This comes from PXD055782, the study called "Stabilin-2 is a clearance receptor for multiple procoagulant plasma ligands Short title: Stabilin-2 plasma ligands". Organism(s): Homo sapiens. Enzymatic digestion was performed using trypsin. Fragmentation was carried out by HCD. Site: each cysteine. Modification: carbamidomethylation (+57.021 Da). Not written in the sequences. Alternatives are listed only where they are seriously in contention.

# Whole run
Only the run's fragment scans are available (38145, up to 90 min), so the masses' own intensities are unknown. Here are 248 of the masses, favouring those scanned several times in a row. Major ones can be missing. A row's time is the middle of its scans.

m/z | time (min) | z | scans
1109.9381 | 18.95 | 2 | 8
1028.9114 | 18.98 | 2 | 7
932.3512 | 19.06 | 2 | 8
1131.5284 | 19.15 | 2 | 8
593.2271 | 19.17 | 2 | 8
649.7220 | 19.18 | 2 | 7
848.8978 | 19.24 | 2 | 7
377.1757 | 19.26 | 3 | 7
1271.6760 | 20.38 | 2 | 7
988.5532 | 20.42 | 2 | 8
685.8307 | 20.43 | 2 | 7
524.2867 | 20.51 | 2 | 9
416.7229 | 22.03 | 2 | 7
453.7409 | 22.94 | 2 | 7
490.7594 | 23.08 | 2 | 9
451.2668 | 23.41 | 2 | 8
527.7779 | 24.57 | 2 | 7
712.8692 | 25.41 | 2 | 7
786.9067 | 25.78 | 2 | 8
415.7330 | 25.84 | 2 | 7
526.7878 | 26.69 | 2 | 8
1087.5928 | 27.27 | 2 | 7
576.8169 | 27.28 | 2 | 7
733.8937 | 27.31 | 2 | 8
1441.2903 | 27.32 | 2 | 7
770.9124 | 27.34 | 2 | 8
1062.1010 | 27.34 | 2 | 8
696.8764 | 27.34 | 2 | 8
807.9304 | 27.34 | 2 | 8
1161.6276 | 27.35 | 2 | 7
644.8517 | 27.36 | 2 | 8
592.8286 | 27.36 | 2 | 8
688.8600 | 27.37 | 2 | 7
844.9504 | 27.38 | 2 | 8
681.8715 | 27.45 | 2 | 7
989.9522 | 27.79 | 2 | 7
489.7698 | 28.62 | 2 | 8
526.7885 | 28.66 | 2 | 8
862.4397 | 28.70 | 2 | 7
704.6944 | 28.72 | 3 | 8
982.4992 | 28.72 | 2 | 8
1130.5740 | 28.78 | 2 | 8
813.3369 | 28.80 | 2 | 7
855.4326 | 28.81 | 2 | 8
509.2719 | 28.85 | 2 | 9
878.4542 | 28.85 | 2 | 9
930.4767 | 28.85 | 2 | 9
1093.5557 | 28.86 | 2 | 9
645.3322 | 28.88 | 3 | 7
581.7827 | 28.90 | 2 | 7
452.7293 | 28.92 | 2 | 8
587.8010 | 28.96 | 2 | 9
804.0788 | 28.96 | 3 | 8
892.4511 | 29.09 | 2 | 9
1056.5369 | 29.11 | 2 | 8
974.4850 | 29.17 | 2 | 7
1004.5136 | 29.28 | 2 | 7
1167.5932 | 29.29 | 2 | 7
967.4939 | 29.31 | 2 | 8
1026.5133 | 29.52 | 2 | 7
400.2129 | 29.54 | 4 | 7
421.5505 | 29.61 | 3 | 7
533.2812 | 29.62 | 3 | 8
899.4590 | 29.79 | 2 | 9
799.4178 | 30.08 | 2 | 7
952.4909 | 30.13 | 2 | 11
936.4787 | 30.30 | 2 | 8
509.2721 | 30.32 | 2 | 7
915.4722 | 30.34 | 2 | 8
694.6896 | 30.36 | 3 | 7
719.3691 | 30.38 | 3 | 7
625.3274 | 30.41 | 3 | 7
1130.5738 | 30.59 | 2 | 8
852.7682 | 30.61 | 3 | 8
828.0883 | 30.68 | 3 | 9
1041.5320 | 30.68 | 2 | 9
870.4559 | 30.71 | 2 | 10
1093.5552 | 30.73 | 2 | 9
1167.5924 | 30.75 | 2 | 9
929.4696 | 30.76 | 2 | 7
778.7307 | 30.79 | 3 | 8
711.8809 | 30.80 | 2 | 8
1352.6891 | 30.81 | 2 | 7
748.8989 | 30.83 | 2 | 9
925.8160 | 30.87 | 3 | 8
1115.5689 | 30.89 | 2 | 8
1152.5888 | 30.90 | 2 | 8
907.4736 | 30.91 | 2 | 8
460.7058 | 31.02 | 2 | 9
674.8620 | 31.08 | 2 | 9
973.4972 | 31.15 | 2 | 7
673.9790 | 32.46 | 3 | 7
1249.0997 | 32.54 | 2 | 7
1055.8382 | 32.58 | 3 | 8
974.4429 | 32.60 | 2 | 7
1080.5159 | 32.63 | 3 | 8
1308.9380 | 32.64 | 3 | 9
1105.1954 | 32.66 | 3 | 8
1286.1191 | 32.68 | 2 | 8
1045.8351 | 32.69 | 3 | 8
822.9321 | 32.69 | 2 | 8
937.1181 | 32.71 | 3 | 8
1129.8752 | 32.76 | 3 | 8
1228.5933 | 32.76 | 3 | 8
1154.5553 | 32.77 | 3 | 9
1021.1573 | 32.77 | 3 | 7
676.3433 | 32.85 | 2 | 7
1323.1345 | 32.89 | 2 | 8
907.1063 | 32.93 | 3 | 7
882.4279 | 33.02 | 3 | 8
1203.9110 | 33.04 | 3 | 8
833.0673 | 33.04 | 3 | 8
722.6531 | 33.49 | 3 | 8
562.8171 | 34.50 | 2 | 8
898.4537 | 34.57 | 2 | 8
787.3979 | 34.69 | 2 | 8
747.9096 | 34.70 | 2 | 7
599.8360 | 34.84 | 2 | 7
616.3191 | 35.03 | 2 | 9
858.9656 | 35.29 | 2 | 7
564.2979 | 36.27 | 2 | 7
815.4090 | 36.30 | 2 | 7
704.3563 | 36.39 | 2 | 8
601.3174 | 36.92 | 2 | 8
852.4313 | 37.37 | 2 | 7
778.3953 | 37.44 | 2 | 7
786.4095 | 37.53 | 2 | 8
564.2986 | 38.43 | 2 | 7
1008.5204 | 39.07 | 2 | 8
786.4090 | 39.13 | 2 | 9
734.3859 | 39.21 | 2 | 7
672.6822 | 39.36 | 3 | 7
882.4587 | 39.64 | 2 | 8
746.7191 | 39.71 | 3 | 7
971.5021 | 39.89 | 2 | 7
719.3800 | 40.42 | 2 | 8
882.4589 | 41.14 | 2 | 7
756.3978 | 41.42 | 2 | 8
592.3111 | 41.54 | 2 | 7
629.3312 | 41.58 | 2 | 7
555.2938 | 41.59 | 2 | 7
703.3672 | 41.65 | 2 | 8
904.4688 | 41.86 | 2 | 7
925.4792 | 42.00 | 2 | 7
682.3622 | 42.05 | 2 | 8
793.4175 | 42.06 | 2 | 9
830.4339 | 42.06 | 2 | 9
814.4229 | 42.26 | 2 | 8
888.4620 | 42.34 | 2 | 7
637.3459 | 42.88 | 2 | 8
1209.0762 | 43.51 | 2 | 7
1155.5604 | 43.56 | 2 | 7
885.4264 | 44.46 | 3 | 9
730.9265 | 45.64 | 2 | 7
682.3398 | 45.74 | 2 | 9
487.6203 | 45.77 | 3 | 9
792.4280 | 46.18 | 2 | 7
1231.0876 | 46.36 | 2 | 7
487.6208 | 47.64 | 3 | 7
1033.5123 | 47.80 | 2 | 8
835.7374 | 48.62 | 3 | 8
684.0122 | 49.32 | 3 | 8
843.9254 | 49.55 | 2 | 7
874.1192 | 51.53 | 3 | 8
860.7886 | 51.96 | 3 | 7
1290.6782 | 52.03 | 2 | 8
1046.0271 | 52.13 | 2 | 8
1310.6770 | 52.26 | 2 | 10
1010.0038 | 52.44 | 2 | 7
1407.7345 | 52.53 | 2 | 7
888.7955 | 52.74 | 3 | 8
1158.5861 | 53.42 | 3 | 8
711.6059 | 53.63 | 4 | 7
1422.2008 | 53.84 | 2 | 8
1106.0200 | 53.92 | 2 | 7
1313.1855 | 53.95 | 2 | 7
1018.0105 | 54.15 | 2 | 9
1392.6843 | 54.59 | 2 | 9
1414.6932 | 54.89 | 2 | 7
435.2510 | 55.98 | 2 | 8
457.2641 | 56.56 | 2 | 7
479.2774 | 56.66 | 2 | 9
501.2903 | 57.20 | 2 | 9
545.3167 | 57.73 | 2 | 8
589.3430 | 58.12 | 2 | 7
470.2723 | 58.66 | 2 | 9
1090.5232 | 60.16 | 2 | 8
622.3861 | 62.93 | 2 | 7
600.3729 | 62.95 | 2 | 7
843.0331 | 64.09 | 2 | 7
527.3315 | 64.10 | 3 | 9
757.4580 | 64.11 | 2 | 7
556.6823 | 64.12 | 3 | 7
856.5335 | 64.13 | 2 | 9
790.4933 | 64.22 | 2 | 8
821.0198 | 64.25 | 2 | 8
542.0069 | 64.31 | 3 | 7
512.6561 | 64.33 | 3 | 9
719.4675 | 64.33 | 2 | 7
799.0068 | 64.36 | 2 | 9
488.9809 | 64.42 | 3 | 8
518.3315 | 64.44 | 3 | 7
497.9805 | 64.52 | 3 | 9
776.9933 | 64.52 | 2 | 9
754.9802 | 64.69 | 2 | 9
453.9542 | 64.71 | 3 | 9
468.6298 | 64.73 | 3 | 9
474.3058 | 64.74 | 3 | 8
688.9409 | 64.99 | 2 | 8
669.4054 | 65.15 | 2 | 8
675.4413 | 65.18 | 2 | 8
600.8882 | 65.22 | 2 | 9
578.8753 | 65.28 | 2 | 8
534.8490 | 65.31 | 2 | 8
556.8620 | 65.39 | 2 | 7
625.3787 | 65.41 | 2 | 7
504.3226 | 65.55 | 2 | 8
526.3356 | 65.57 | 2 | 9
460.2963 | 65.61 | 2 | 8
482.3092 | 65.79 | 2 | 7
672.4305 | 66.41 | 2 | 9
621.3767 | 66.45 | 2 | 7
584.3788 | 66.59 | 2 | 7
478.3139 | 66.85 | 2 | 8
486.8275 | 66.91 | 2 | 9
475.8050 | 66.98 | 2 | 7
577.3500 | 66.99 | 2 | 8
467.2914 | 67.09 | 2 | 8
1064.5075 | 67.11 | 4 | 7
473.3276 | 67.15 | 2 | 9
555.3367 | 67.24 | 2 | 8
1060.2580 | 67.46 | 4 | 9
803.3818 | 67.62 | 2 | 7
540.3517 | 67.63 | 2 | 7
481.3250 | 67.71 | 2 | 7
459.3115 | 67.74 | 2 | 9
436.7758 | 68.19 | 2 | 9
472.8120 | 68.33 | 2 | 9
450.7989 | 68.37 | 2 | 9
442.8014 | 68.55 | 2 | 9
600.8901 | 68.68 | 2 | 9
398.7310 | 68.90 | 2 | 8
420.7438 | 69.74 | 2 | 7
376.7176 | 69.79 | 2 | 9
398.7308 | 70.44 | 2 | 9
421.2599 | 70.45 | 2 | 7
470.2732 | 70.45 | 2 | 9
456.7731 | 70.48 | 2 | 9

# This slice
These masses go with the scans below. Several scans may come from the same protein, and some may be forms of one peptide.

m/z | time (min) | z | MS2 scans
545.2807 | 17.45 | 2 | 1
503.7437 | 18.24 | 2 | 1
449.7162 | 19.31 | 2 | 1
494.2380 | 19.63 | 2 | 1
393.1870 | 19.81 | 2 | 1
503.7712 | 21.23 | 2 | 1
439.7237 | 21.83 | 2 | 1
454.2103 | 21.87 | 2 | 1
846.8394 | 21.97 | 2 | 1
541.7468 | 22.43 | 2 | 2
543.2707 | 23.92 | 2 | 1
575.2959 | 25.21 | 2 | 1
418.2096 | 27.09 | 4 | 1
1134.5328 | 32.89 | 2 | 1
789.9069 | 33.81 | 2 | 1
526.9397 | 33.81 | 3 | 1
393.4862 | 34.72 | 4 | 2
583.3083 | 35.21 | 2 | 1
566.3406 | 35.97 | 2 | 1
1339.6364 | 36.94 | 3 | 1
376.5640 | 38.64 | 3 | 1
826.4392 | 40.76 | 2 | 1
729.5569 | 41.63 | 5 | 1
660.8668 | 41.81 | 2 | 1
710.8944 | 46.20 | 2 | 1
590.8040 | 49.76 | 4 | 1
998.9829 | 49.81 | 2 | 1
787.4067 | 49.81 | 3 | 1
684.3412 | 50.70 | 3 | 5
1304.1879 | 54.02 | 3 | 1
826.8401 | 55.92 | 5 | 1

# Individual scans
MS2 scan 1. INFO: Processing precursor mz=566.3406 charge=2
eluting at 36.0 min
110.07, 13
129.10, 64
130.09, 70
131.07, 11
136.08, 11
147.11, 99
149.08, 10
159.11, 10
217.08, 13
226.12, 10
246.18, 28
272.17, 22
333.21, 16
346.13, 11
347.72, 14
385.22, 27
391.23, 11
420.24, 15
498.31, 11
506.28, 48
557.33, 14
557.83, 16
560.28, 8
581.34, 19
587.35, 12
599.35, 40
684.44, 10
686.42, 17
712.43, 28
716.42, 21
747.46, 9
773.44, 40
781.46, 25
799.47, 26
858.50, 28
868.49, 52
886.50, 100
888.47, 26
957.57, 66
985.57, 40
Identified fragments: 129.10 y1-H2O, 130.09 y1-NH3, 147.11 y1, 246.18 y2, 333.21 y3, 347.72 b6-H2O²⁺, 385.22 b3, 391.23 b7-H2O²⁺, 420.24 y4, 498.31 b4, 557.33 p-H2O²⁺, 557.83 p-NH3²⁺, 581.34 b5-H2O, 599.35 b5, 684.44 a6, 712.43 b6, 747.46 y7, 781.46 b7-H2O, 799.47 b7, 858.50 a8, 868.49 b8-H2O, 886.50 b8, 957.57 a9, 985.57 b9
Match: RIDITLSSVK (very high)
Source protein: Galectin-3-binding protein (LGALS3BP, Q08380)

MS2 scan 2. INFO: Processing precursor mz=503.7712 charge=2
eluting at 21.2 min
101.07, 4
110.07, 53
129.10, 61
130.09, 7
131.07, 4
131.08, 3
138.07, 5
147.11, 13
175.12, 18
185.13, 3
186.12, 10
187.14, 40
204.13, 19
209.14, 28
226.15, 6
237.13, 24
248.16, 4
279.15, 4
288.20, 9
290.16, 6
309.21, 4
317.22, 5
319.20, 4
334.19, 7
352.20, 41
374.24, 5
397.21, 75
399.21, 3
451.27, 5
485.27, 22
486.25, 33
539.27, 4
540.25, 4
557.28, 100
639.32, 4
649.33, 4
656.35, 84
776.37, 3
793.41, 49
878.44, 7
Identified fragments: 101.07 imm. Q, 129.10 y1-H2O, 130.09 y1-NH3, 147.11 y1, 649.33 y6, 878.44 y8
Match: KTQACLASK (high)
Source protein: Transcription termination factor 1 (TTF1, Q15361)

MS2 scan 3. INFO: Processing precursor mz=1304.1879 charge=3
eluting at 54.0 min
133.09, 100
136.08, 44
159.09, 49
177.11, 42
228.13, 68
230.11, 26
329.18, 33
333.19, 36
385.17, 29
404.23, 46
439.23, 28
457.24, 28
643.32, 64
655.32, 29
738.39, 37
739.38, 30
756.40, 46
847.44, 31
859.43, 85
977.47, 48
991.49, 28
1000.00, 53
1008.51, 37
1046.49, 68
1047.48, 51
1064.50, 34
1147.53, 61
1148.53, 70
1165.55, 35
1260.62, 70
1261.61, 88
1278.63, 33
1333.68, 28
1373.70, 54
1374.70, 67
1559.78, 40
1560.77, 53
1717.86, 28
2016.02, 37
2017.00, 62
Identified fragments: 136.08 imm. Y, 159.09 imm. W, 1046.49 y17-H2O²⁺, 1278.63 y10-H2O
Match: MDACCCAVGAAWGTECEECPKP[+15.9949]GTKEYETLCPR as its M+1 isotope (very low); else M[+15.9949]DACCCAVGAAWGTECEECPKPGTKEYETLCPR as its M+1 isotope (very low); else MDACCCAVGAAW[+15.9949]GTECEECPKPGTKEYETLCPR as its M+1 isotope (very low)
The peaks do not settle the modification site.
Source protein: Fibrillin-2 (FBN2, P35556), if the peptide is right

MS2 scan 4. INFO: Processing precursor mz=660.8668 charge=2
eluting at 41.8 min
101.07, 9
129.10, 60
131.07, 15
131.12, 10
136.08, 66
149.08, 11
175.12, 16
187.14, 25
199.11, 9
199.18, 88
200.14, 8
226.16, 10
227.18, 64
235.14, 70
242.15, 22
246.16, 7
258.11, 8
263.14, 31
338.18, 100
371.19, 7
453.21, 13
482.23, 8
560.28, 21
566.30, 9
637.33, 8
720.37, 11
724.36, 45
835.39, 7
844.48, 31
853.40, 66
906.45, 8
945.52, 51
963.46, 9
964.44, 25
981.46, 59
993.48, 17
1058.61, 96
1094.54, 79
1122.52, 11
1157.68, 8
Identified fragments: 101.07 imm. Q, 136.08 imm. Y, 175.12 y1, 199.18 a2, 227.18 b2, 242.15 int. IQ, 258.11 int. QE, 338.18 y2, 371.19 int. IQE, 453.21 y3, 482.23 y8-H2O²⁺, 566.30 y4, 637.33 y5, 724.36 y6, 835.39 y7-H2O, 853.40 y7, 963.46 y8-H2O, 964.44 y8-NH3, 981.46 y8, 1094.54 y9
Match: IIIQESALDYR (high)
Source protein: Golgi apparatus protein 1 (GLG1, Q92896)

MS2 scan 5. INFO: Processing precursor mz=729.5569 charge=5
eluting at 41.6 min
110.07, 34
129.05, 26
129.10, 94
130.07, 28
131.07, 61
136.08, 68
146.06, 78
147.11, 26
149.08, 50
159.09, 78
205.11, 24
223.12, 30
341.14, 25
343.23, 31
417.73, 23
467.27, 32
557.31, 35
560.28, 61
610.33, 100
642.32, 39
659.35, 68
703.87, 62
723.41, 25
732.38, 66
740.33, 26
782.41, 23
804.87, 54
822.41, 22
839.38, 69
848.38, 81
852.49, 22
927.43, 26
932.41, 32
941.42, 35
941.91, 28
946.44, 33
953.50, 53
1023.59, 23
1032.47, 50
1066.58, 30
Identified fragments: 110.07 imm. H, 129.10 y1-H2O, 147.11 y1, 159.09 imm. W, 341.14 int. PGGE, 417.73 y8-H2O²⁺, 557.31 b5, 610.33 y6, 703.87 y14²⁺, 723.41 y7, 732.38 y15²⁺, 782.41 b7, 804.87 b14²⁺, 839.38 b15-H2O²⁺, 848.38 b15²⁺, 932.41 b16-H2O²⁺, 941.42 b16²⁺, 953.50 y9, 1032.47 b18-H2O²⁺, 1066.58 y10
Match: ARDTLPQSESHQEESWLSVGPGGEITELPASAHK (high)
Source protein: Transcription termination factor 1 (TTF1, Q15361)

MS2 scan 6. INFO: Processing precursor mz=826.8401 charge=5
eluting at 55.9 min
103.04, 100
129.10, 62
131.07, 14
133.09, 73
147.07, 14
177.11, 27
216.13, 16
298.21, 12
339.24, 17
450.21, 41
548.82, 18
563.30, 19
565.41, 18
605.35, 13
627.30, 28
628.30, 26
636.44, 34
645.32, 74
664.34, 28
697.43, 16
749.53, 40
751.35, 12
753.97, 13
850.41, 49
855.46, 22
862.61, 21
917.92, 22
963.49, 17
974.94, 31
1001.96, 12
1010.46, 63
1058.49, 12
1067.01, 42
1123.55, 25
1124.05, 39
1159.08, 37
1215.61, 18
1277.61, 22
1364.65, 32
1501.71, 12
Identified fragments: no ion series assigned
Match: no reliable match

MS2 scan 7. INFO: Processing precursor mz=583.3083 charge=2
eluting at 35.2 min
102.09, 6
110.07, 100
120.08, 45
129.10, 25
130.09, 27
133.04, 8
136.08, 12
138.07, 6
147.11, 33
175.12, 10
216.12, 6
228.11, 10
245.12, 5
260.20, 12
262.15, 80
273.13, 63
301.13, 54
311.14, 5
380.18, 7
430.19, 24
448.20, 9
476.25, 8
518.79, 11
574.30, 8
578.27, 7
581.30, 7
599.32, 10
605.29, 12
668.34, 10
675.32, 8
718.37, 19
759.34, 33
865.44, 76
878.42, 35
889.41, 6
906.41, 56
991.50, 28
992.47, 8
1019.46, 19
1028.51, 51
Identified fragments: 120.08 imm. F, 129.10 y1-H2O, 130.09 y1-NH3, 133.04 imm. C(cam), 147.11 y1, 260.20 y2, 380.18 b6²⁺, 518.79 y8²⁺, 574.30 p-H2O²⁺, 581.30 b5-H2O, 599.32 b5, 759.34 b6, 878.42 a7, 906.41 b7
Match: ELRAECFIK (high)
Source protein: DnaJ homolog subfamily C member 3 (DNAJC3, Q13217)

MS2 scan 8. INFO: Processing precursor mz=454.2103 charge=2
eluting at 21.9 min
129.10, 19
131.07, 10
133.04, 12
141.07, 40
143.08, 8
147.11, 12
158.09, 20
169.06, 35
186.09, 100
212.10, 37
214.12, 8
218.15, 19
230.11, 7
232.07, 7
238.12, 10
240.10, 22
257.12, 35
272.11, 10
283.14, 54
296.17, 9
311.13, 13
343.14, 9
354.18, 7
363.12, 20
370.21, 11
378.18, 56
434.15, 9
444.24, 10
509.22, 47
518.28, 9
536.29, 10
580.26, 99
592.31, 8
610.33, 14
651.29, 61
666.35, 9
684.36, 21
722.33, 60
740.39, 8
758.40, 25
Identified fragments: 129.10 y1-H2O, 133.04 imm. C(cam), 143.08 int. AA, 147.11 y1, 158.09 a2, 169.06 b2-NH3, 186.09 b2, 214.12 int. AAA, 218.15 y2, 232.07 int. CA, 240.10 b3-NH3, 257.12 b3, 311.13 b4-NH3, 363.12 int. AMC, 378.18 y3, 434.15 int. AAMC, 509.22 y4, 580.26 y5, 651.29 y6, 722.33 y7
Match: ANAAAMCAK (very high)
Source protein: Protein SON (SON, P18583)

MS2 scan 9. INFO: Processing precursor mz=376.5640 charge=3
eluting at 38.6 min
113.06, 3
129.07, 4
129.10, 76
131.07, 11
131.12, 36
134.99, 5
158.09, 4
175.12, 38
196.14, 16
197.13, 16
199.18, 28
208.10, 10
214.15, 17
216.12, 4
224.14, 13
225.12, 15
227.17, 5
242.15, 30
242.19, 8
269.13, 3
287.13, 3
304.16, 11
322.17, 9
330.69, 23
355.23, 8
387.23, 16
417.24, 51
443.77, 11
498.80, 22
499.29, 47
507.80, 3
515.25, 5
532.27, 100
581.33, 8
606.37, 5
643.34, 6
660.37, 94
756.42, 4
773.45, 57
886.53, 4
Identified fragments: 158.09 y1-NH3, 175.12 y1, 199.18 int. LL-CO, 214.15 a2, 224.14 b2-H2O, 225.12 b2-NH3, 227.17 int. LL, 242.15 b2, 242.19 int. LK, 287.13 y2-NH3, 304.16 y2, 322.17 y5-NH3²⁺, 330.69 y5²⁺, 355.23 b3, 387.23 y6²⁺, 417.24 y3, 443.77 y7²⁺, 498.80 y8-H2O²⁺, 499.29 y8-NH3²⁺, 507.80 y8²⁺, 515.25 y4-NH3, 532.27 y4, 643.34 y5-NH3, 660.37 y5, 756.42 y6-NH3, 773.45 y6, 886.53 y7
Match: LQLLKDLER (very high)
Source protein: Laminin subunit beta-1 (LAMB1, P07942)

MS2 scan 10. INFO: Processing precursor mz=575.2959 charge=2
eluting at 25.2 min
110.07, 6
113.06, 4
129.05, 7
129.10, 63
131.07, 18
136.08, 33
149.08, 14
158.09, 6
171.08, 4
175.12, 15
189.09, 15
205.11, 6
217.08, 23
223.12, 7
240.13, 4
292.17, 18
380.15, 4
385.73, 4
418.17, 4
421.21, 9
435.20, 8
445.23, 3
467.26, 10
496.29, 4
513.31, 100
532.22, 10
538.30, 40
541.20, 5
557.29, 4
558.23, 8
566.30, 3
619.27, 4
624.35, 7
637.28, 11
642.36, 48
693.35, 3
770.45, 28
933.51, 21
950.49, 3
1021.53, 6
Identified fragments: 136.08 imm. Y, 158.09 y1-NH3, 175.12 y1, 189.09 a2, 217.08 b2, 292.17 int. YK, 380.15 b3, 385.73 y7²⁺, 421.21 int. EYK, 467.26 y8²⁺, 496.29 y5-NH3, 513.31 y5, 566.30 p-H2O²⁺, 619.27 b5-H2O, 624.35 y6-H2O, 637.28 b5, 642.36 y6, 770.45 y7, 933.51 y8
Match: SEYKEPGIAR (very high)
Source protein: Slit homolog 2 protein (SLIT2, O94813)

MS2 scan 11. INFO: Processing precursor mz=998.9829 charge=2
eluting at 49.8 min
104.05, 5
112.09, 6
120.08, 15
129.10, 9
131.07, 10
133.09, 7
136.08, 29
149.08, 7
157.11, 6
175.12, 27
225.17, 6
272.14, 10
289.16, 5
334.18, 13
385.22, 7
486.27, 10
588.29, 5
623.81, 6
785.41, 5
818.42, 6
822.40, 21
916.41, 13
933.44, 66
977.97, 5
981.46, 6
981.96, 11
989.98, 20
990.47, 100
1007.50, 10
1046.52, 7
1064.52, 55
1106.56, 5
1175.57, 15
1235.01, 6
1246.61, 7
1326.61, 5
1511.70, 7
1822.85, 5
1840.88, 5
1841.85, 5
Identified fragments: 104.05 imm. M, 112.09 imm. R-NH3, 120.08 imm. F, 157.11 y1-H2O, 175.12 y1, 272.14 y2-NH3, 289.16 y2, 385.22 y3-NH3, 486.27 b4, 588.29 b10²⁺, 623.81 b11²⁺, 818.42 b7, 822.40 y7, 916.41 b8-NH3, 933.44 b8, 989.98 p-H2O²⁺, 990.47 p-NH3²⁺, 1046.52 b9, 1064.52 y9, 1175.57 b10, 1246.61 b11, 1326.61 y11, 1511.70 y13, 1822.85 b16
Match: RLSENAFDLEAMSMLNR (very high)
Source protein: Protein SON (SON, P18583)

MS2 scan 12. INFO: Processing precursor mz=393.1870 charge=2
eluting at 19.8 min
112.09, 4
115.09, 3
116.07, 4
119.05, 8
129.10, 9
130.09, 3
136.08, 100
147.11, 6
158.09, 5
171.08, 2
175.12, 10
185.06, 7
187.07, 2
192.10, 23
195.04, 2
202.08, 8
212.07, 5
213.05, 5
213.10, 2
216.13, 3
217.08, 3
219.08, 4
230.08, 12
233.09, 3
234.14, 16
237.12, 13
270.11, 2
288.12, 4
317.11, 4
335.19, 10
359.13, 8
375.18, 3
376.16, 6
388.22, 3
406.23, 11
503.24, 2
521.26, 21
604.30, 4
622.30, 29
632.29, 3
Identified fragments: 129.10 y1-H2O, 130.09 y1-NH3, 136.08 imm. Y, 147.11 y1, 187.07 int. DA, 216.13 y2-H2O, 217.08 int. TD, 234.14 y2, 237.12 a2, 270.11 int. TDA-H2O, 288.12 int. TDA, 335.19 y3, 388.22 y4-H2O, 406.23 y4, 503.24 y5-H2O, 521.26 y5, 604.30 y6-H2O, 622.30 y6
Match: YTDATSK (very high)
Source protein: DnaJ homolog subfamily C member 3 (DNAJC3, Q13217)

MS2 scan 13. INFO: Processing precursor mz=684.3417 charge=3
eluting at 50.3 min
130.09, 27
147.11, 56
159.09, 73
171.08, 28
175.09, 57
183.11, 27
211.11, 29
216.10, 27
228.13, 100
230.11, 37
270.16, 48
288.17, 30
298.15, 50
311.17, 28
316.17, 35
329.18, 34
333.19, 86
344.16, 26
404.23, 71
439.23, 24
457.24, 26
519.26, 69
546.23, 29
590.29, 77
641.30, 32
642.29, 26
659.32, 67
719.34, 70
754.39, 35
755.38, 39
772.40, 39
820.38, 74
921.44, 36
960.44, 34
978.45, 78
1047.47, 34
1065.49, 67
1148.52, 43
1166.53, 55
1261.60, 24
Identified fragments: 457.24 y4-NH3, 960.44 b9, 1047.47 b10
Match: MGLERMGANSLERMGLER as its M+1 isotope (low)
Source protein: Heterogeneous nuclear ribonucleoprotein M (HNRNPM, P52272), if the peptide is right

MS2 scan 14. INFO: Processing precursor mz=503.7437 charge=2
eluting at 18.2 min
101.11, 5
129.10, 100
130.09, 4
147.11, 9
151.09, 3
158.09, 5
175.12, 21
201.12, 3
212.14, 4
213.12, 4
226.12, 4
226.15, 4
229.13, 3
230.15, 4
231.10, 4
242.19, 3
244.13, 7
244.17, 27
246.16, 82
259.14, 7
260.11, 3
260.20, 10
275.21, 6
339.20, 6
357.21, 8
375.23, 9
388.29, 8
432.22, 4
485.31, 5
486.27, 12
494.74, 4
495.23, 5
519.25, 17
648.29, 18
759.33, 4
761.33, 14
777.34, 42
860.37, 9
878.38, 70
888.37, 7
Identified fragments: 101.11 a1, 158.09 y1-NH3, 175.12 y1, 212.14 b2-H2O, 213.12 b2-NH3, 229.13 y2-NH3, 230.15 b2, 231.10 int. TE, 246.16 y2, 432.22 y4, 494.74 p-H2O²⁺, 495.23 p-NH3²⁺, 519.25 y5, 648.29 y6, 759.33 y7-H2O, 761.33 b7, 777.34 y7, 860.37 y8-H2O, 878.38 y8
Match: KTEESADAR (very high)
Source protein: Laminin subunit beta-1 (LAMB1, P07942)

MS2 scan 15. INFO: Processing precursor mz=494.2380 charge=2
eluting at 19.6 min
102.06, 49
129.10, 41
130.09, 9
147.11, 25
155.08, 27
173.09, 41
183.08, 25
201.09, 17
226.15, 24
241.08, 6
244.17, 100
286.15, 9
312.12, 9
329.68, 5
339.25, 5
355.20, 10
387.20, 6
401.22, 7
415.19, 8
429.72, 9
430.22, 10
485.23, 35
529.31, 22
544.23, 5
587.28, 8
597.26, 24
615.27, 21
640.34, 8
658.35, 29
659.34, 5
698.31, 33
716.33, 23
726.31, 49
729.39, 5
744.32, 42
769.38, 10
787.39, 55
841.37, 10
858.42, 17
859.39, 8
Identified fragments: 102.06 a1, 129.10 y1-H2O, 130.09 y1-NH3, 147.11 y1, 173.09 a2, 183.08 b2-H2O, 201.09 b2, 226.15 y2-H2O, 244.17 y2, 286.15 int. ER, 312.12 b3-H2O, 329.68 y5²⁺, 355.20 y3-H2O, 415.19 int. EER, 429.72 y7²⁺, 485.23 p-H2O²⁺, 529.31 y4, 544.23 int. EERE, 587.28 a5, 597.26 b5-H2O, 615.27 b5, 640.34 y5-H2O, 658.35 y5, 726.31 b6-H2O, 744.32 b6, 769.38 y6-H2O, 787.39 y6, 841.37 b7, 858.42 y7
Match: EAEEREPK (high)
Source protein: Golgi apparatus protein 1 (GLG1, Q92896)

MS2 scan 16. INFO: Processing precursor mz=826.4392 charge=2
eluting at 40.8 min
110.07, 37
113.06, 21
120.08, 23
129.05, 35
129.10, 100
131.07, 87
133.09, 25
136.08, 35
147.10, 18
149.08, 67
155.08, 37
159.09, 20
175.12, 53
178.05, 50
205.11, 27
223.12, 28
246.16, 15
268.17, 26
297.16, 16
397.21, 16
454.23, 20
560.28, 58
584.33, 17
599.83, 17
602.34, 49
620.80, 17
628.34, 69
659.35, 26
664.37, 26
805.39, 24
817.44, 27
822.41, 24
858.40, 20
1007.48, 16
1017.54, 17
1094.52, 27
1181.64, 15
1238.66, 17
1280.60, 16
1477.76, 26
Identified fragments: 155.08 b2, 175.12 y1, 268.17 b3, 397.21 b4, 454.23 b5, 584.33 y5-H2O, 599.83 y11²⁺, 602.34 y5, 628.34 y12²⁺, 664.37 b7, 817.44 p-H2O²⁺, 858.40 y8-NH3, 1181.64 y11-NH3, 1238.66 y12-NH3, 1477.76 b15
Match: [+26.0157]-AGIEGPLLASDVGRDR (very low)
Source protein: Protein SON (SON, P18583), if the peptide is right

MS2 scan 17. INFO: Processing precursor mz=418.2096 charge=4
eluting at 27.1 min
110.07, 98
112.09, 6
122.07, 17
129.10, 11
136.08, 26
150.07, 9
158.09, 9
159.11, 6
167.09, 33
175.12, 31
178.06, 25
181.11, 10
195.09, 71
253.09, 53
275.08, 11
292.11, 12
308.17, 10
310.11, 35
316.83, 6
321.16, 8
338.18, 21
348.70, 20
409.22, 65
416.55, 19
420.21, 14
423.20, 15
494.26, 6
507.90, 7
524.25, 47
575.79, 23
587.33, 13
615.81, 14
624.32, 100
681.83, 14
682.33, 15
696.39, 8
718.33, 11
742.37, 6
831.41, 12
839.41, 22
Identified fragments: 110.07 imm. H, 112.09 imm. R-NH3, 136.08 imm. Y, 158.09 y1-NH3, 167.09 int. GH-CO, 175.12 y1, 195.09 int. GH, 253.09 int. HD, 308.17 b3, 310.11 int. GHD, 321.16 y2-NH3, 338.18 y2, 409.22 y3, 416.55 y10³⁺, 420.21 b7²⁺, 423.20 b4, 494.26 y8²⁺, 524.25 y4, 575.79 y9²⁺, 587.33 int. PYRLG, 615.81 y10-NH3²⁺, 624.32 y10²⁺, 681.83 y11²⁺, 682.33 y11²⁺ 13C, 718.33 y6, 831.41 y7, 839.41 b7
Match: LGHDPYRLGHDAYR (very high)
Source protein: Protein SON (SON, P18583)

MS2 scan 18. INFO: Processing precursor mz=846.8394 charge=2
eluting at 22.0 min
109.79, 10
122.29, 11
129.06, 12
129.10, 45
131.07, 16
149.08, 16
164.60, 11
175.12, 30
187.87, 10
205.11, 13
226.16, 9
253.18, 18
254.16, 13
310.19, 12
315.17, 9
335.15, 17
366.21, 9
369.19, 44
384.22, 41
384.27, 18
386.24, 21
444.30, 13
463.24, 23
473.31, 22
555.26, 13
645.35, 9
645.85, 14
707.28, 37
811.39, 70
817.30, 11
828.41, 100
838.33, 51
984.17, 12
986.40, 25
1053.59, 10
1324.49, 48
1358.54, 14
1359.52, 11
Identified fragments: 175.12 y1, 254.16 b2, 335.15 y2, 369.19 b3, 555.26 b5, 707.28 y5, 838.33 p-NH3²⁺, 986.40 b9, 1324.49 y11, 1358.54 b12
Match: RPDGEGCVDENECR (high)
Source protein: Fibrillin-2 (FBN2, P35556)

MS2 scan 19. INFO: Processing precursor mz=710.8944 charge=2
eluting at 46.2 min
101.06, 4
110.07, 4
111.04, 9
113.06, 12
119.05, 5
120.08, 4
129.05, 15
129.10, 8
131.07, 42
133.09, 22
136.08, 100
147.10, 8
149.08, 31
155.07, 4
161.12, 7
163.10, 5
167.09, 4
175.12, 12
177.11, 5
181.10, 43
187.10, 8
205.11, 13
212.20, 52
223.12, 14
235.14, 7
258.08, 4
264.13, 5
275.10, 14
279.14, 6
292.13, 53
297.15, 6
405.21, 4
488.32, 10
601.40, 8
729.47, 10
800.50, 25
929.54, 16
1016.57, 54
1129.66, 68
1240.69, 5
Identified fragments: 136.08 imm. Y, 175.12 y1, 264.13 a2, 275.10 b2-NH3, 292.13 b2, 405.21 b3, 488.32 y4, 601.40 y5, 729.47 y6, 800.50 y7, 929.54 y8, 1016.57 y9, 1129.66 y10, 1240.69 y11-NH3
Match: YQLSEAQLSLIR (very high)
Source protein: Endoplasmic reticulum membrane sensor NFE2L1 (NFE2L1, Q14494)

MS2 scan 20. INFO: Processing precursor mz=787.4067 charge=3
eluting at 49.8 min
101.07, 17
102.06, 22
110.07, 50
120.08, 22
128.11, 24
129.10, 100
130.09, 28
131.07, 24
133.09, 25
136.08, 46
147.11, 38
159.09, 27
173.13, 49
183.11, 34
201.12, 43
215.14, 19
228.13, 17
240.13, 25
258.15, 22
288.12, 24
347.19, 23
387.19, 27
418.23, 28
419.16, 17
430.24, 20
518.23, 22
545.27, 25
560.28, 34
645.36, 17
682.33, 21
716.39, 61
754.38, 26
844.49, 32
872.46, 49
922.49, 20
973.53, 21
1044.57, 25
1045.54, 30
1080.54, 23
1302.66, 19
Identified fragments: 101.07 imm. Q, 102.06 imm. E, 129.10 y1-H2O, 130.09 y1-NH3, 147.11 y1, 173.13 a2, 183.11 b2-H2O, 201.12 b2, 228.13 int. QV, 258.15 y2-H2O, 288.12 int. TAD, 347.19 y3, 387.19 b4, 418.23 y4, 419.16 int. TADM, 518.23 b5, 645.36 y6, 716.39 y7, 754.38 y21³⁺, 844.49 y8, 872.46 y16²⁺, 973.53 y9, 1044.57 y10, 1080.54 y20²⁺, 1302.66 y12
Match: VTADMVKEALEEAEKAQVAAEK (very high)
Source protein: Laminin subunit beta-1 (LAMB1, P07942)

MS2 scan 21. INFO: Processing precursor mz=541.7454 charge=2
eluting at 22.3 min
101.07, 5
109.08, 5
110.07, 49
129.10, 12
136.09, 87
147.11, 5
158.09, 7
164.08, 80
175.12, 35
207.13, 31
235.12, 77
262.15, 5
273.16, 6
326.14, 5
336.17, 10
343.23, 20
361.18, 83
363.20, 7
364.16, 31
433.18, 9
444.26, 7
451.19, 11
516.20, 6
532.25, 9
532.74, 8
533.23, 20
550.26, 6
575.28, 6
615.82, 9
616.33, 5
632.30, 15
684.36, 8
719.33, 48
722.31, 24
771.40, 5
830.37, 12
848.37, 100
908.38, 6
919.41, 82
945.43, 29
Identified fragments: 110.07 imm. H, 158.09 y1-NH3, 175.12 y1, 361.18 y3, 451.19 int. EHSP, 516.20 y5-NH3, 532.25 b5-H2O, 532.74 p-H2O²⁺, 533.23 y5, 550.26 b5, 722.31 b7, 908.38 b9
Match: VEHSPGDGER (moderate)
Source protein: Autophagy-related protein 2 homolog A (ATG2A, Q2TAZ0), if the peptide is right

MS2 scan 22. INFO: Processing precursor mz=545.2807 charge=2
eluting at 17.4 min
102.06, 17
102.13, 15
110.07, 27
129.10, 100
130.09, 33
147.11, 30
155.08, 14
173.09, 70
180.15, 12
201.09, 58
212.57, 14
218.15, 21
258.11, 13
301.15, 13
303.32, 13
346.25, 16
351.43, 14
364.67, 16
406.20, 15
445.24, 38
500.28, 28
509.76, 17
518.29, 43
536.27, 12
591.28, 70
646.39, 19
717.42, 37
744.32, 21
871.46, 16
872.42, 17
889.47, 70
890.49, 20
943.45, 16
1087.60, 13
Identified fragments: 102.06 imm. E, 129.10 y1-H2O, 130.09 y1-NH3, 147.11 y1, 173.09 a2, 201.09 b2, 218.15 y2, 258.11 b3, 301.15 int. KGD, 346.25 y3, 445.24 y9²⁺, 500.28 y5-H2O, 509.76 y10²⁺, 518.29 y5, 536.27 p-H2O²⁺, 646.39 y6, 717.42 y7, 744.32 b8, 871.46 y9-H2O, 872.42 b9, 889.47 y9, 943.45 b10
Match: AEGDAKGDKAK (very high)
Source protein: Non-histone chromosomal protein HMG-17 (HMGN2, P05204)

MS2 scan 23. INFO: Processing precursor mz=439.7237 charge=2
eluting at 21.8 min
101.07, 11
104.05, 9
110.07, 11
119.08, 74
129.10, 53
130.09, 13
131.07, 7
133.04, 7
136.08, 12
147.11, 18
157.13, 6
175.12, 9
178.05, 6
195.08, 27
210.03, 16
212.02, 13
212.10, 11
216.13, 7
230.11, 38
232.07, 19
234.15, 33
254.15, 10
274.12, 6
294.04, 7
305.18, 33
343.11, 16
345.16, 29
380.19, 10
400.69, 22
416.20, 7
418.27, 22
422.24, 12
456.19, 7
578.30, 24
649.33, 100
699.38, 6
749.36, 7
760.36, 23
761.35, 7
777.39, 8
Identified fragments: 101.07 imm. Q, 129.10 y1-H2O, 130.09 y1-NH3, 133.04 imm. C(cam), 147.11 y1, 212.10 b2-H2O, 216.13 y2-H2O, 230.11 b2, 232.07 int. AC, 234.15 y2, 274.12 int. CL, 305.18 y3, 345.16 int. ACL, 380.19 y7-H2O²⁺, 416.20 int. ACLA, 418.27 y4, 578.30 y5, 649.33 y6, 760.36 y7-NH3, 777.39 y7
Match: TQACLASK (very high)
Source protein: Transcription termination factor 1 (TTF1, Q15361)

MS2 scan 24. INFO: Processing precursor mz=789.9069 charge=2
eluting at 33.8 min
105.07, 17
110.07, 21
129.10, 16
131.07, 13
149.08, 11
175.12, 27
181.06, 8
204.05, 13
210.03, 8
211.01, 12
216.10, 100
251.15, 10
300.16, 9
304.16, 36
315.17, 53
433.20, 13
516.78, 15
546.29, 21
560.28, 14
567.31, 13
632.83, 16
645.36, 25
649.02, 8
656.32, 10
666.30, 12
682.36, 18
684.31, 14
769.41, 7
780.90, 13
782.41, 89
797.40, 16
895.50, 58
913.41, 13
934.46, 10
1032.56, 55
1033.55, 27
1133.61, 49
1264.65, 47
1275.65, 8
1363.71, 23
Identified fragments: 110.07 imm. H, 175.12 y1, 216.10 b2, 251.15 int. HL, 304.16 y2, 315.17 b3, 433.20 y3, 516.78 y8²⁺, 546.29 y4, 567.31 y9²⁺, 632.83 y10²⁺, 645.36 y5, 656.32 a6, 666.30 b6-H2O, 682.36 y11²⁺, 684.31 b6, 769.41 a7, 780.90 p-H2O²⁺, 782.41 y6, 797.40 b7, 895.50 y7, 934.46 b8, 1032.56 y8, 1133.61 y9, 1264.65 y10, 1275.65 b11, 1363.71 y11
Match: SQVMTHLHVIEER (very high)
Source protein: Amyloid beta precursor like protein 2 (APLP2, Q06481)

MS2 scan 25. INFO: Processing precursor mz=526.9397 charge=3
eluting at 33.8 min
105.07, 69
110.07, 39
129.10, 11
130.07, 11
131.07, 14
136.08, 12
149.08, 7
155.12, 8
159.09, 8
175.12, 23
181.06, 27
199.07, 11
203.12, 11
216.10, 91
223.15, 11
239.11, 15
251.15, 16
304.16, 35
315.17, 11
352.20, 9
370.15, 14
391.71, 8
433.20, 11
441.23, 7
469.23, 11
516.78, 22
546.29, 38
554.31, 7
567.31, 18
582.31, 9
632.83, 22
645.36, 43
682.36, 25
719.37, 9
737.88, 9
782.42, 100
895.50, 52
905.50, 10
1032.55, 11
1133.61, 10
Same neutral mass as scan 24, at another charge and at about the same time. Recurring here: that scan's y6, y7, y8, y8²⁺, y9, y9²⁺, y10²⁺ and y11²⁺.
Identified fragments: 110.07 imm. H, 175.12 y1, 199.07 b2-NH3, 216.10 b2, 223.15 int. HL-CO, 239.11 int. TH, 251.15 int. HL, 304.16 y2, 315.17 b3, 352.20 int. THL, 370.15 int. MTH, 391.71 y6²⁺, 433.20 y3, 469.23 int. VMTH, 516.78 y8²⁺, 546.29 y4, 567.31 y9²⁺, 632.83 y10²⁺, 645.36 y5, 682.36 y11²⁺, 737.88 y12-NH3²⁺, 782.42 y6, 895.50 y7, 1032.55 y8, 1133.61 y9
Match: SQVMTHLHVIEER (very high)
Source protein: Amyloid beta precursor like protein 2 (APLP2, Q06481)

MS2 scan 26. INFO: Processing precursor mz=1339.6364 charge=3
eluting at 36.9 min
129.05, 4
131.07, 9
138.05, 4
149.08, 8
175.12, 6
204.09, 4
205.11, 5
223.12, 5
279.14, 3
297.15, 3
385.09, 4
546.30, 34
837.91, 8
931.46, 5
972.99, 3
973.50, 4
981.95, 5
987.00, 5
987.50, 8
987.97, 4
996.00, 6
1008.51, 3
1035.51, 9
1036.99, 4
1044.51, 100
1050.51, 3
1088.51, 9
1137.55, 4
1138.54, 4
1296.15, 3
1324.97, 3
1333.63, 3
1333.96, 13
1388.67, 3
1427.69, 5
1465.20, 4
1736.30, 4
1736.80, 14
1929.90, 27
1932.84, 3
Identified fragments: 175.12 y1, 546.30 b4, 837.91 b14²⁺, 931.46 b7, 987.00 b17²⁺, 987.50 b17²⁺ 13C, 1035.51 b18-H2O²⁺, 1044.51 b18²⁺, 1088.51 y12, 1137.55 b20²⁺, 1333.63 p-H2O³⁺, 1333.96 p-NH3³⁺, 1427.69 y15, 1465.20 b26²⁺, 1736.30 b32²⁺, 1736.80 b32²⁺ 13C, 1929.90 y20
Match: FREIQQELSSGRNEGQLN[+0.9840]GETNTPIEGNQAGDAAASAR (high)
Source protein: Protein SON (SON, P18583)

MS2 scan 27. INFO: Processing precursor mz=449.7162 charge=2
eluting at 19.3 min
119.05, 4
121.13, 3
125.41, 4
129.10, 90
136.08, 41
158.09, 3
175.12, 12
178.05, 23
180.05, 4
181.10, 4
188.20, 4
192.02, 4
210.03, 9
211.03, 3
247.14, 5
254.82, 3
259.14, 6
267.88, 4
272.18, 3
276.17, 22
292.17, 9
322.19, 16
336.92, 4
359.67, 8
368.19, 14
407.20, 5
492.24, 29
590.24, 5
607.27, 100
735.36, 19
Identified fragments: 136.08 imm. Y, 158.09 y1-NH3, 175.12 y1, 259.14 y2-NH3, 276.17 y2, 292.17 b2, 359.67 y6-NH3²⁺, 368.19 y6²⁺, 492.24 y4, 590.24 y5-NH3, 607.27 y5, 735.36 y6
Match: YKDSETR (very high)
Source protein: Protein disulfide isomerase CRELD1 (CRELD1, Q96HD1)

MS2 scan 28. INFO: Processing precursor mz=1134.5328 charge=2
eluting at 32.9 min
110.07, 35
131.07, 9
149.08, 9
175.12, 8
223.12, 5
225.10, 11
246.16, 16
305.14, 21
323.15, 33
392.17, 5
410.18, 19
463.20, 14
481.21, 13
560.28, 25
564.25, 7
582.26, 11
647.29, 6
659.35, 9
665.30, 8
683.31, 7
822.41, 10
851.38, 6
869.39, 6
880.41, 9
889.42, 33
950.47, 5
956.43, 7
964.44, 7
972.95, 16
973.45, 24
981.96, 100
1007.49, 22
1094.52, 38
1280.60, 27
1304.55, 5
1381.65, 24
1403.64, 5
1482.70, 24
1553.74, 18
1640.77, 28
Identified fragments: 175.12 y1, 564.25 y4-H2O, 582.26 y4, 665.30 y5-H2O, 683.31 y5, 950.47 y8, 956.43 b16-H2O²⁺, 973.45 y16-H2O²⁺, 1007.49 b8
Match: FRCSAKEQYFIPGTEDYR as its M+1 isotope (moderate)
Source protein: Slit homolog 2 protein (SLIT2, O94813), if the peptide is right

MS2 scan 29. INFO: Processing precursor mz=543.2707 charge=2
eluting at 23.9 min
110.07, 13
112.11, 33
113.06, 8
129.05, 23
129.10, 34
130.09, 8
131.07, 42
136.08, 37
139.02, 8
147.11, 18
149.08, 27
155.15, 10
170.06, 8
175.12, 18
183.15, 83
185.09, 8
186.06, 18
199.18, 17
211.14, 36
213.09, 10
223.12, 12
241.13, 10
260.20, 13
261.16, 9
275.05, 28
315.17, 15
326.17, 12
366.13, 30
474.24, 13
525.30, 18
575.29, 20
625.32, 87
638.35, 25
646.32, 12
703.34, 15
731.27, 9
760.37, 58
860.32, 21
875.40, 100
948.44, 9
Identified fragments: 112.11 a1, 175.12 y1, 183.15 a2, 211.14 b2, 326.17 b3, 474.24 y4, 575.29 y5, 646.32 y6, 703.34 y7, 760.37 y8, 875.40 y9
Match: [+26.0157]-LADGGATNQGR (moderate)
Source protein: Galectin-3-binding protein (LGALS3BP, Q08380), if the peptide is right

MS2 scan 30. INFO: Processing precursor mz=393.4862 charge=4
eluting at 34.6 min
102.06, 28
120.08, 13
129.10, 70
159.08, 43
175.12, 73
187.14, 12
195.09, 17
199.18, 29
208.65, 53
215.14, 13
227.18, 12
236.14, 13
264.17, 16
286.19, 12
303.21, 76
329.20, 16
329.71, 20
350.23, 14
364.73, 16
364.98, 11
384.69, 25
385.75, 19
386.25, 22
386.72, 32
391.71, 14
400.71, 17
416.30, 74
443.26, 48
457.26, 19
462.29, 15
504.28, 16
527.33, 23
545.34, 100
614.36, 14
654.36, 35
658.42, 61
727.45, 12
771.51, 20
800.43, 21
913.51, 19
Identified fragments: no ion series assigned
Match: no reliable match

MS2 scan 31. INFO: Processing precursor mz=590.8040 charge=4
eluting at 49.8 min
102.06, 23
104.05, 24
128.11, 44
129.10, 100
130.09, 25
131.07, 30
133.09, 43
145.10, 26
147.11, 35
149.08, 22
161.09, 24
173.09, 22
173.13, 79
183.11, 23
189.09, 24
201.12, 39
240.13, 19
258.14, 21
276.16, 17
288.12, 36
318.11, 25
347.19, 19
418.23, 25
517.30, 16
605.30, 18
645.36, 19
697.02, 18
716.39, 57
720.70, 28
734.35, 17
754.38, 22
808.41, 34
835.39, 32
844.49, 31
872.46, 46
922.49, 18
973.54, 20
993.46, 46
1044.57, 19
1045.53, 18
Same neutral mass as scan 20, in a different charge state and at about the same time. Shared peaks include scan 20's y4, y6, y7, y8, y9, y10, y16²⁺ and y21³⁺.
Identified fragments: 102.06 imm. E, 104.05 imm. M, 129.10 y1-H2O, 130.09 y1-NH3, 145.10 int. TA-CO, 147.11 y1, 173.09 int. TA, 173.13 a2, 183.11 b2-H2O, 201.12 b2, 258.14 y2-H2O, 276.16 y2, 288.12 int. TAD, 318.11 int. ADM, 347.19 y3, 418.23 y4, 517.30 y5, 645.36 y6, 697.02 y19³⁺, 716.39 y7, 720.70 y20³⁺, 754.38 y21³⁺, 808.41 y15²⁺, 844.49 y8, 872.46 y16²⁺, 973.54 y9, 1044.57 y10
Match: VTADMVKEALEEAEKAQVAAEK (very high)
Source protein: Laminin subunit beta-1 (LAMB1, P07942)

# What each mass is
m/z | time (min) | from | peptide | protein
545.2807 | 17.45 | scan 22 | AEGDAKGDKAK | HMGN2
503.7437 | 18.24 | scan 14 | KTEESADAR | LAMB1
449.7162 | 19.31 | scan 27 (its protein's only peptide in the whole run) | YKDSETR | CRELD1 (rests on one peptide)
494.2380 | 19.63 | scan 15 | EAEEREPK | GLG1
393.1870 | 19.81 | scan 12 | YTDATSK | DNAJC3
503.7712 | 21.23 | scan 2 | KTQACLASK | TTF1
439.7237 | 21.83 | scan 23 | TQACLASK | TTF1
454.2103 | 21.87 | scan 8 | ANAAAMCAK | SON
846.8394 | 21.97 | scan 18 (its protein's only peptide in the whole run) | RPDGEGCVDENECR | FBN2 (rests on one peptide)
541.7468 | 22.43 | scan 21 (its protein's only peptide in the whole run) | VEHSPGDGER (uncertain) | ATG2A, if the peptide is right (rests on one peptide)
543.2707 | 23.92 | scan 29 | [+26.0157]-LADGGATNQGR (uncertain) | LGALS3BP, if the peptide is right
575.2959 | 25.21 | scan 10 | SEYKEPGIAR | SLIT2
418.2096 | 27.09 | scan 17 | LGHDPYRLGHDAYR | SON
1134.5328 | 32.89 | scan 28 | FRCSAKEQYFIPGTEDYR as its M+1 isotope (uncertain) | SLIT2, if the peptide is right
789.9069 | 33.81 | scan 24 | SQVMTHLHVIEER | APLP2
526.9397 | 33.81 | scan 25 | SQVMTHLHVIEER | APLP2
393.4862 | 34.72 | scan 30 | unassigned | -
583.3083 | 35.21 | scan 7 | ELRAECFIK | DNAJC3
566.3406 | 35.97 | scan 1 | RIDITLSSVK | LGALS3BP
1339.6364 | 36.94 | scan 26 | FREIQQELSSGRNEGQLN[+0.9840]GETNTPIEGNQAGDAAASAR | SON
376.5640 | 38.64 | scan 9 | LQLLKDLER | LAMB1
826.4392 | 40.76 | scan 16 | [+26.0157]-AGIEGPLLASDVGRDR (only a guess) | SON, if the peptide is right
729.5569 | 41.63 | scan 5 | ARDTLPQSESHQEESWLSVGPGGEITELPASAHK | TTF1
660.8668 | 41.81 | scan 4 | IIIQESALDYR | GLG1
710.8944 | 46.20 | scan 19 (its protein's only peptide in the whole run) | YQLSEAQLSLIR | NFE2L1 (rests on one peptide)
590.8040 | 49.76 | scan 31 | VTADMVKEALEEAEKAQVAAEK | LAMB1
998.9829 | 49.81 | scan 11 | RLSENAFDLEAMSMLNR | SON
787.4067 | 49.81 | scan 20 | VTADMVKEALEEAEKAQVAAEK | LAMB1
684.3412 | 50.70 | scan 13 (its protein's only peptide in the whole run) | MGLERMGANSLERMGLER as its M+1 isotope (uncertain) | HNRNPM, if the peptide is right (rests on one peptide)
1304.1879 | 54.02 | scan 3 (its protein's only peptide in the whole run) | MDACCCAVGAAWGTECEECPKP[+15.9949]GTKEYETLCPR as its M+1 isotope (only a guess) | FBN2, if the peptide is right (rests on one peptide)
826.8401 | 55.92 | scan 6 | unassigned | -

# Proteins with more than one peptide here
- Scans 2, 5 and 23: 3 peptides of Transcription termination factor 1 (TTF1, Q15361). These scans cover residues 183-216 and 441-449 of its 905 residues.
- Scans 4 and 15: 2 peptides of Golgi apparatus protein 1 (GLG1, Q92896). These scans cover residues 277-284 and 990-1000 of its 1179 residues.
- Scans 7 and 12: 2 peptides of DnaJ homolog subfamily C member 3 (DNAJC3, Q13217). These scans cover residues 192-200 and 284-290 of its 504 residues.
- Scans 8, 11, 17 and 26: 4 peptides of Protein SON (SON, P18583). These scans cover residues 17-54, 930-943, 2064-2072 and 2236-2252 of its 2426 residues. Scan 16 may belong here too.
- Scans 9, 14, 20 and 31: 3 peptides of Laminin subunit beta-1 (LAMB1, P07942). These scans cover residues 1590-1611, 1708-1716 and 1737-1745 of its 1786 residues.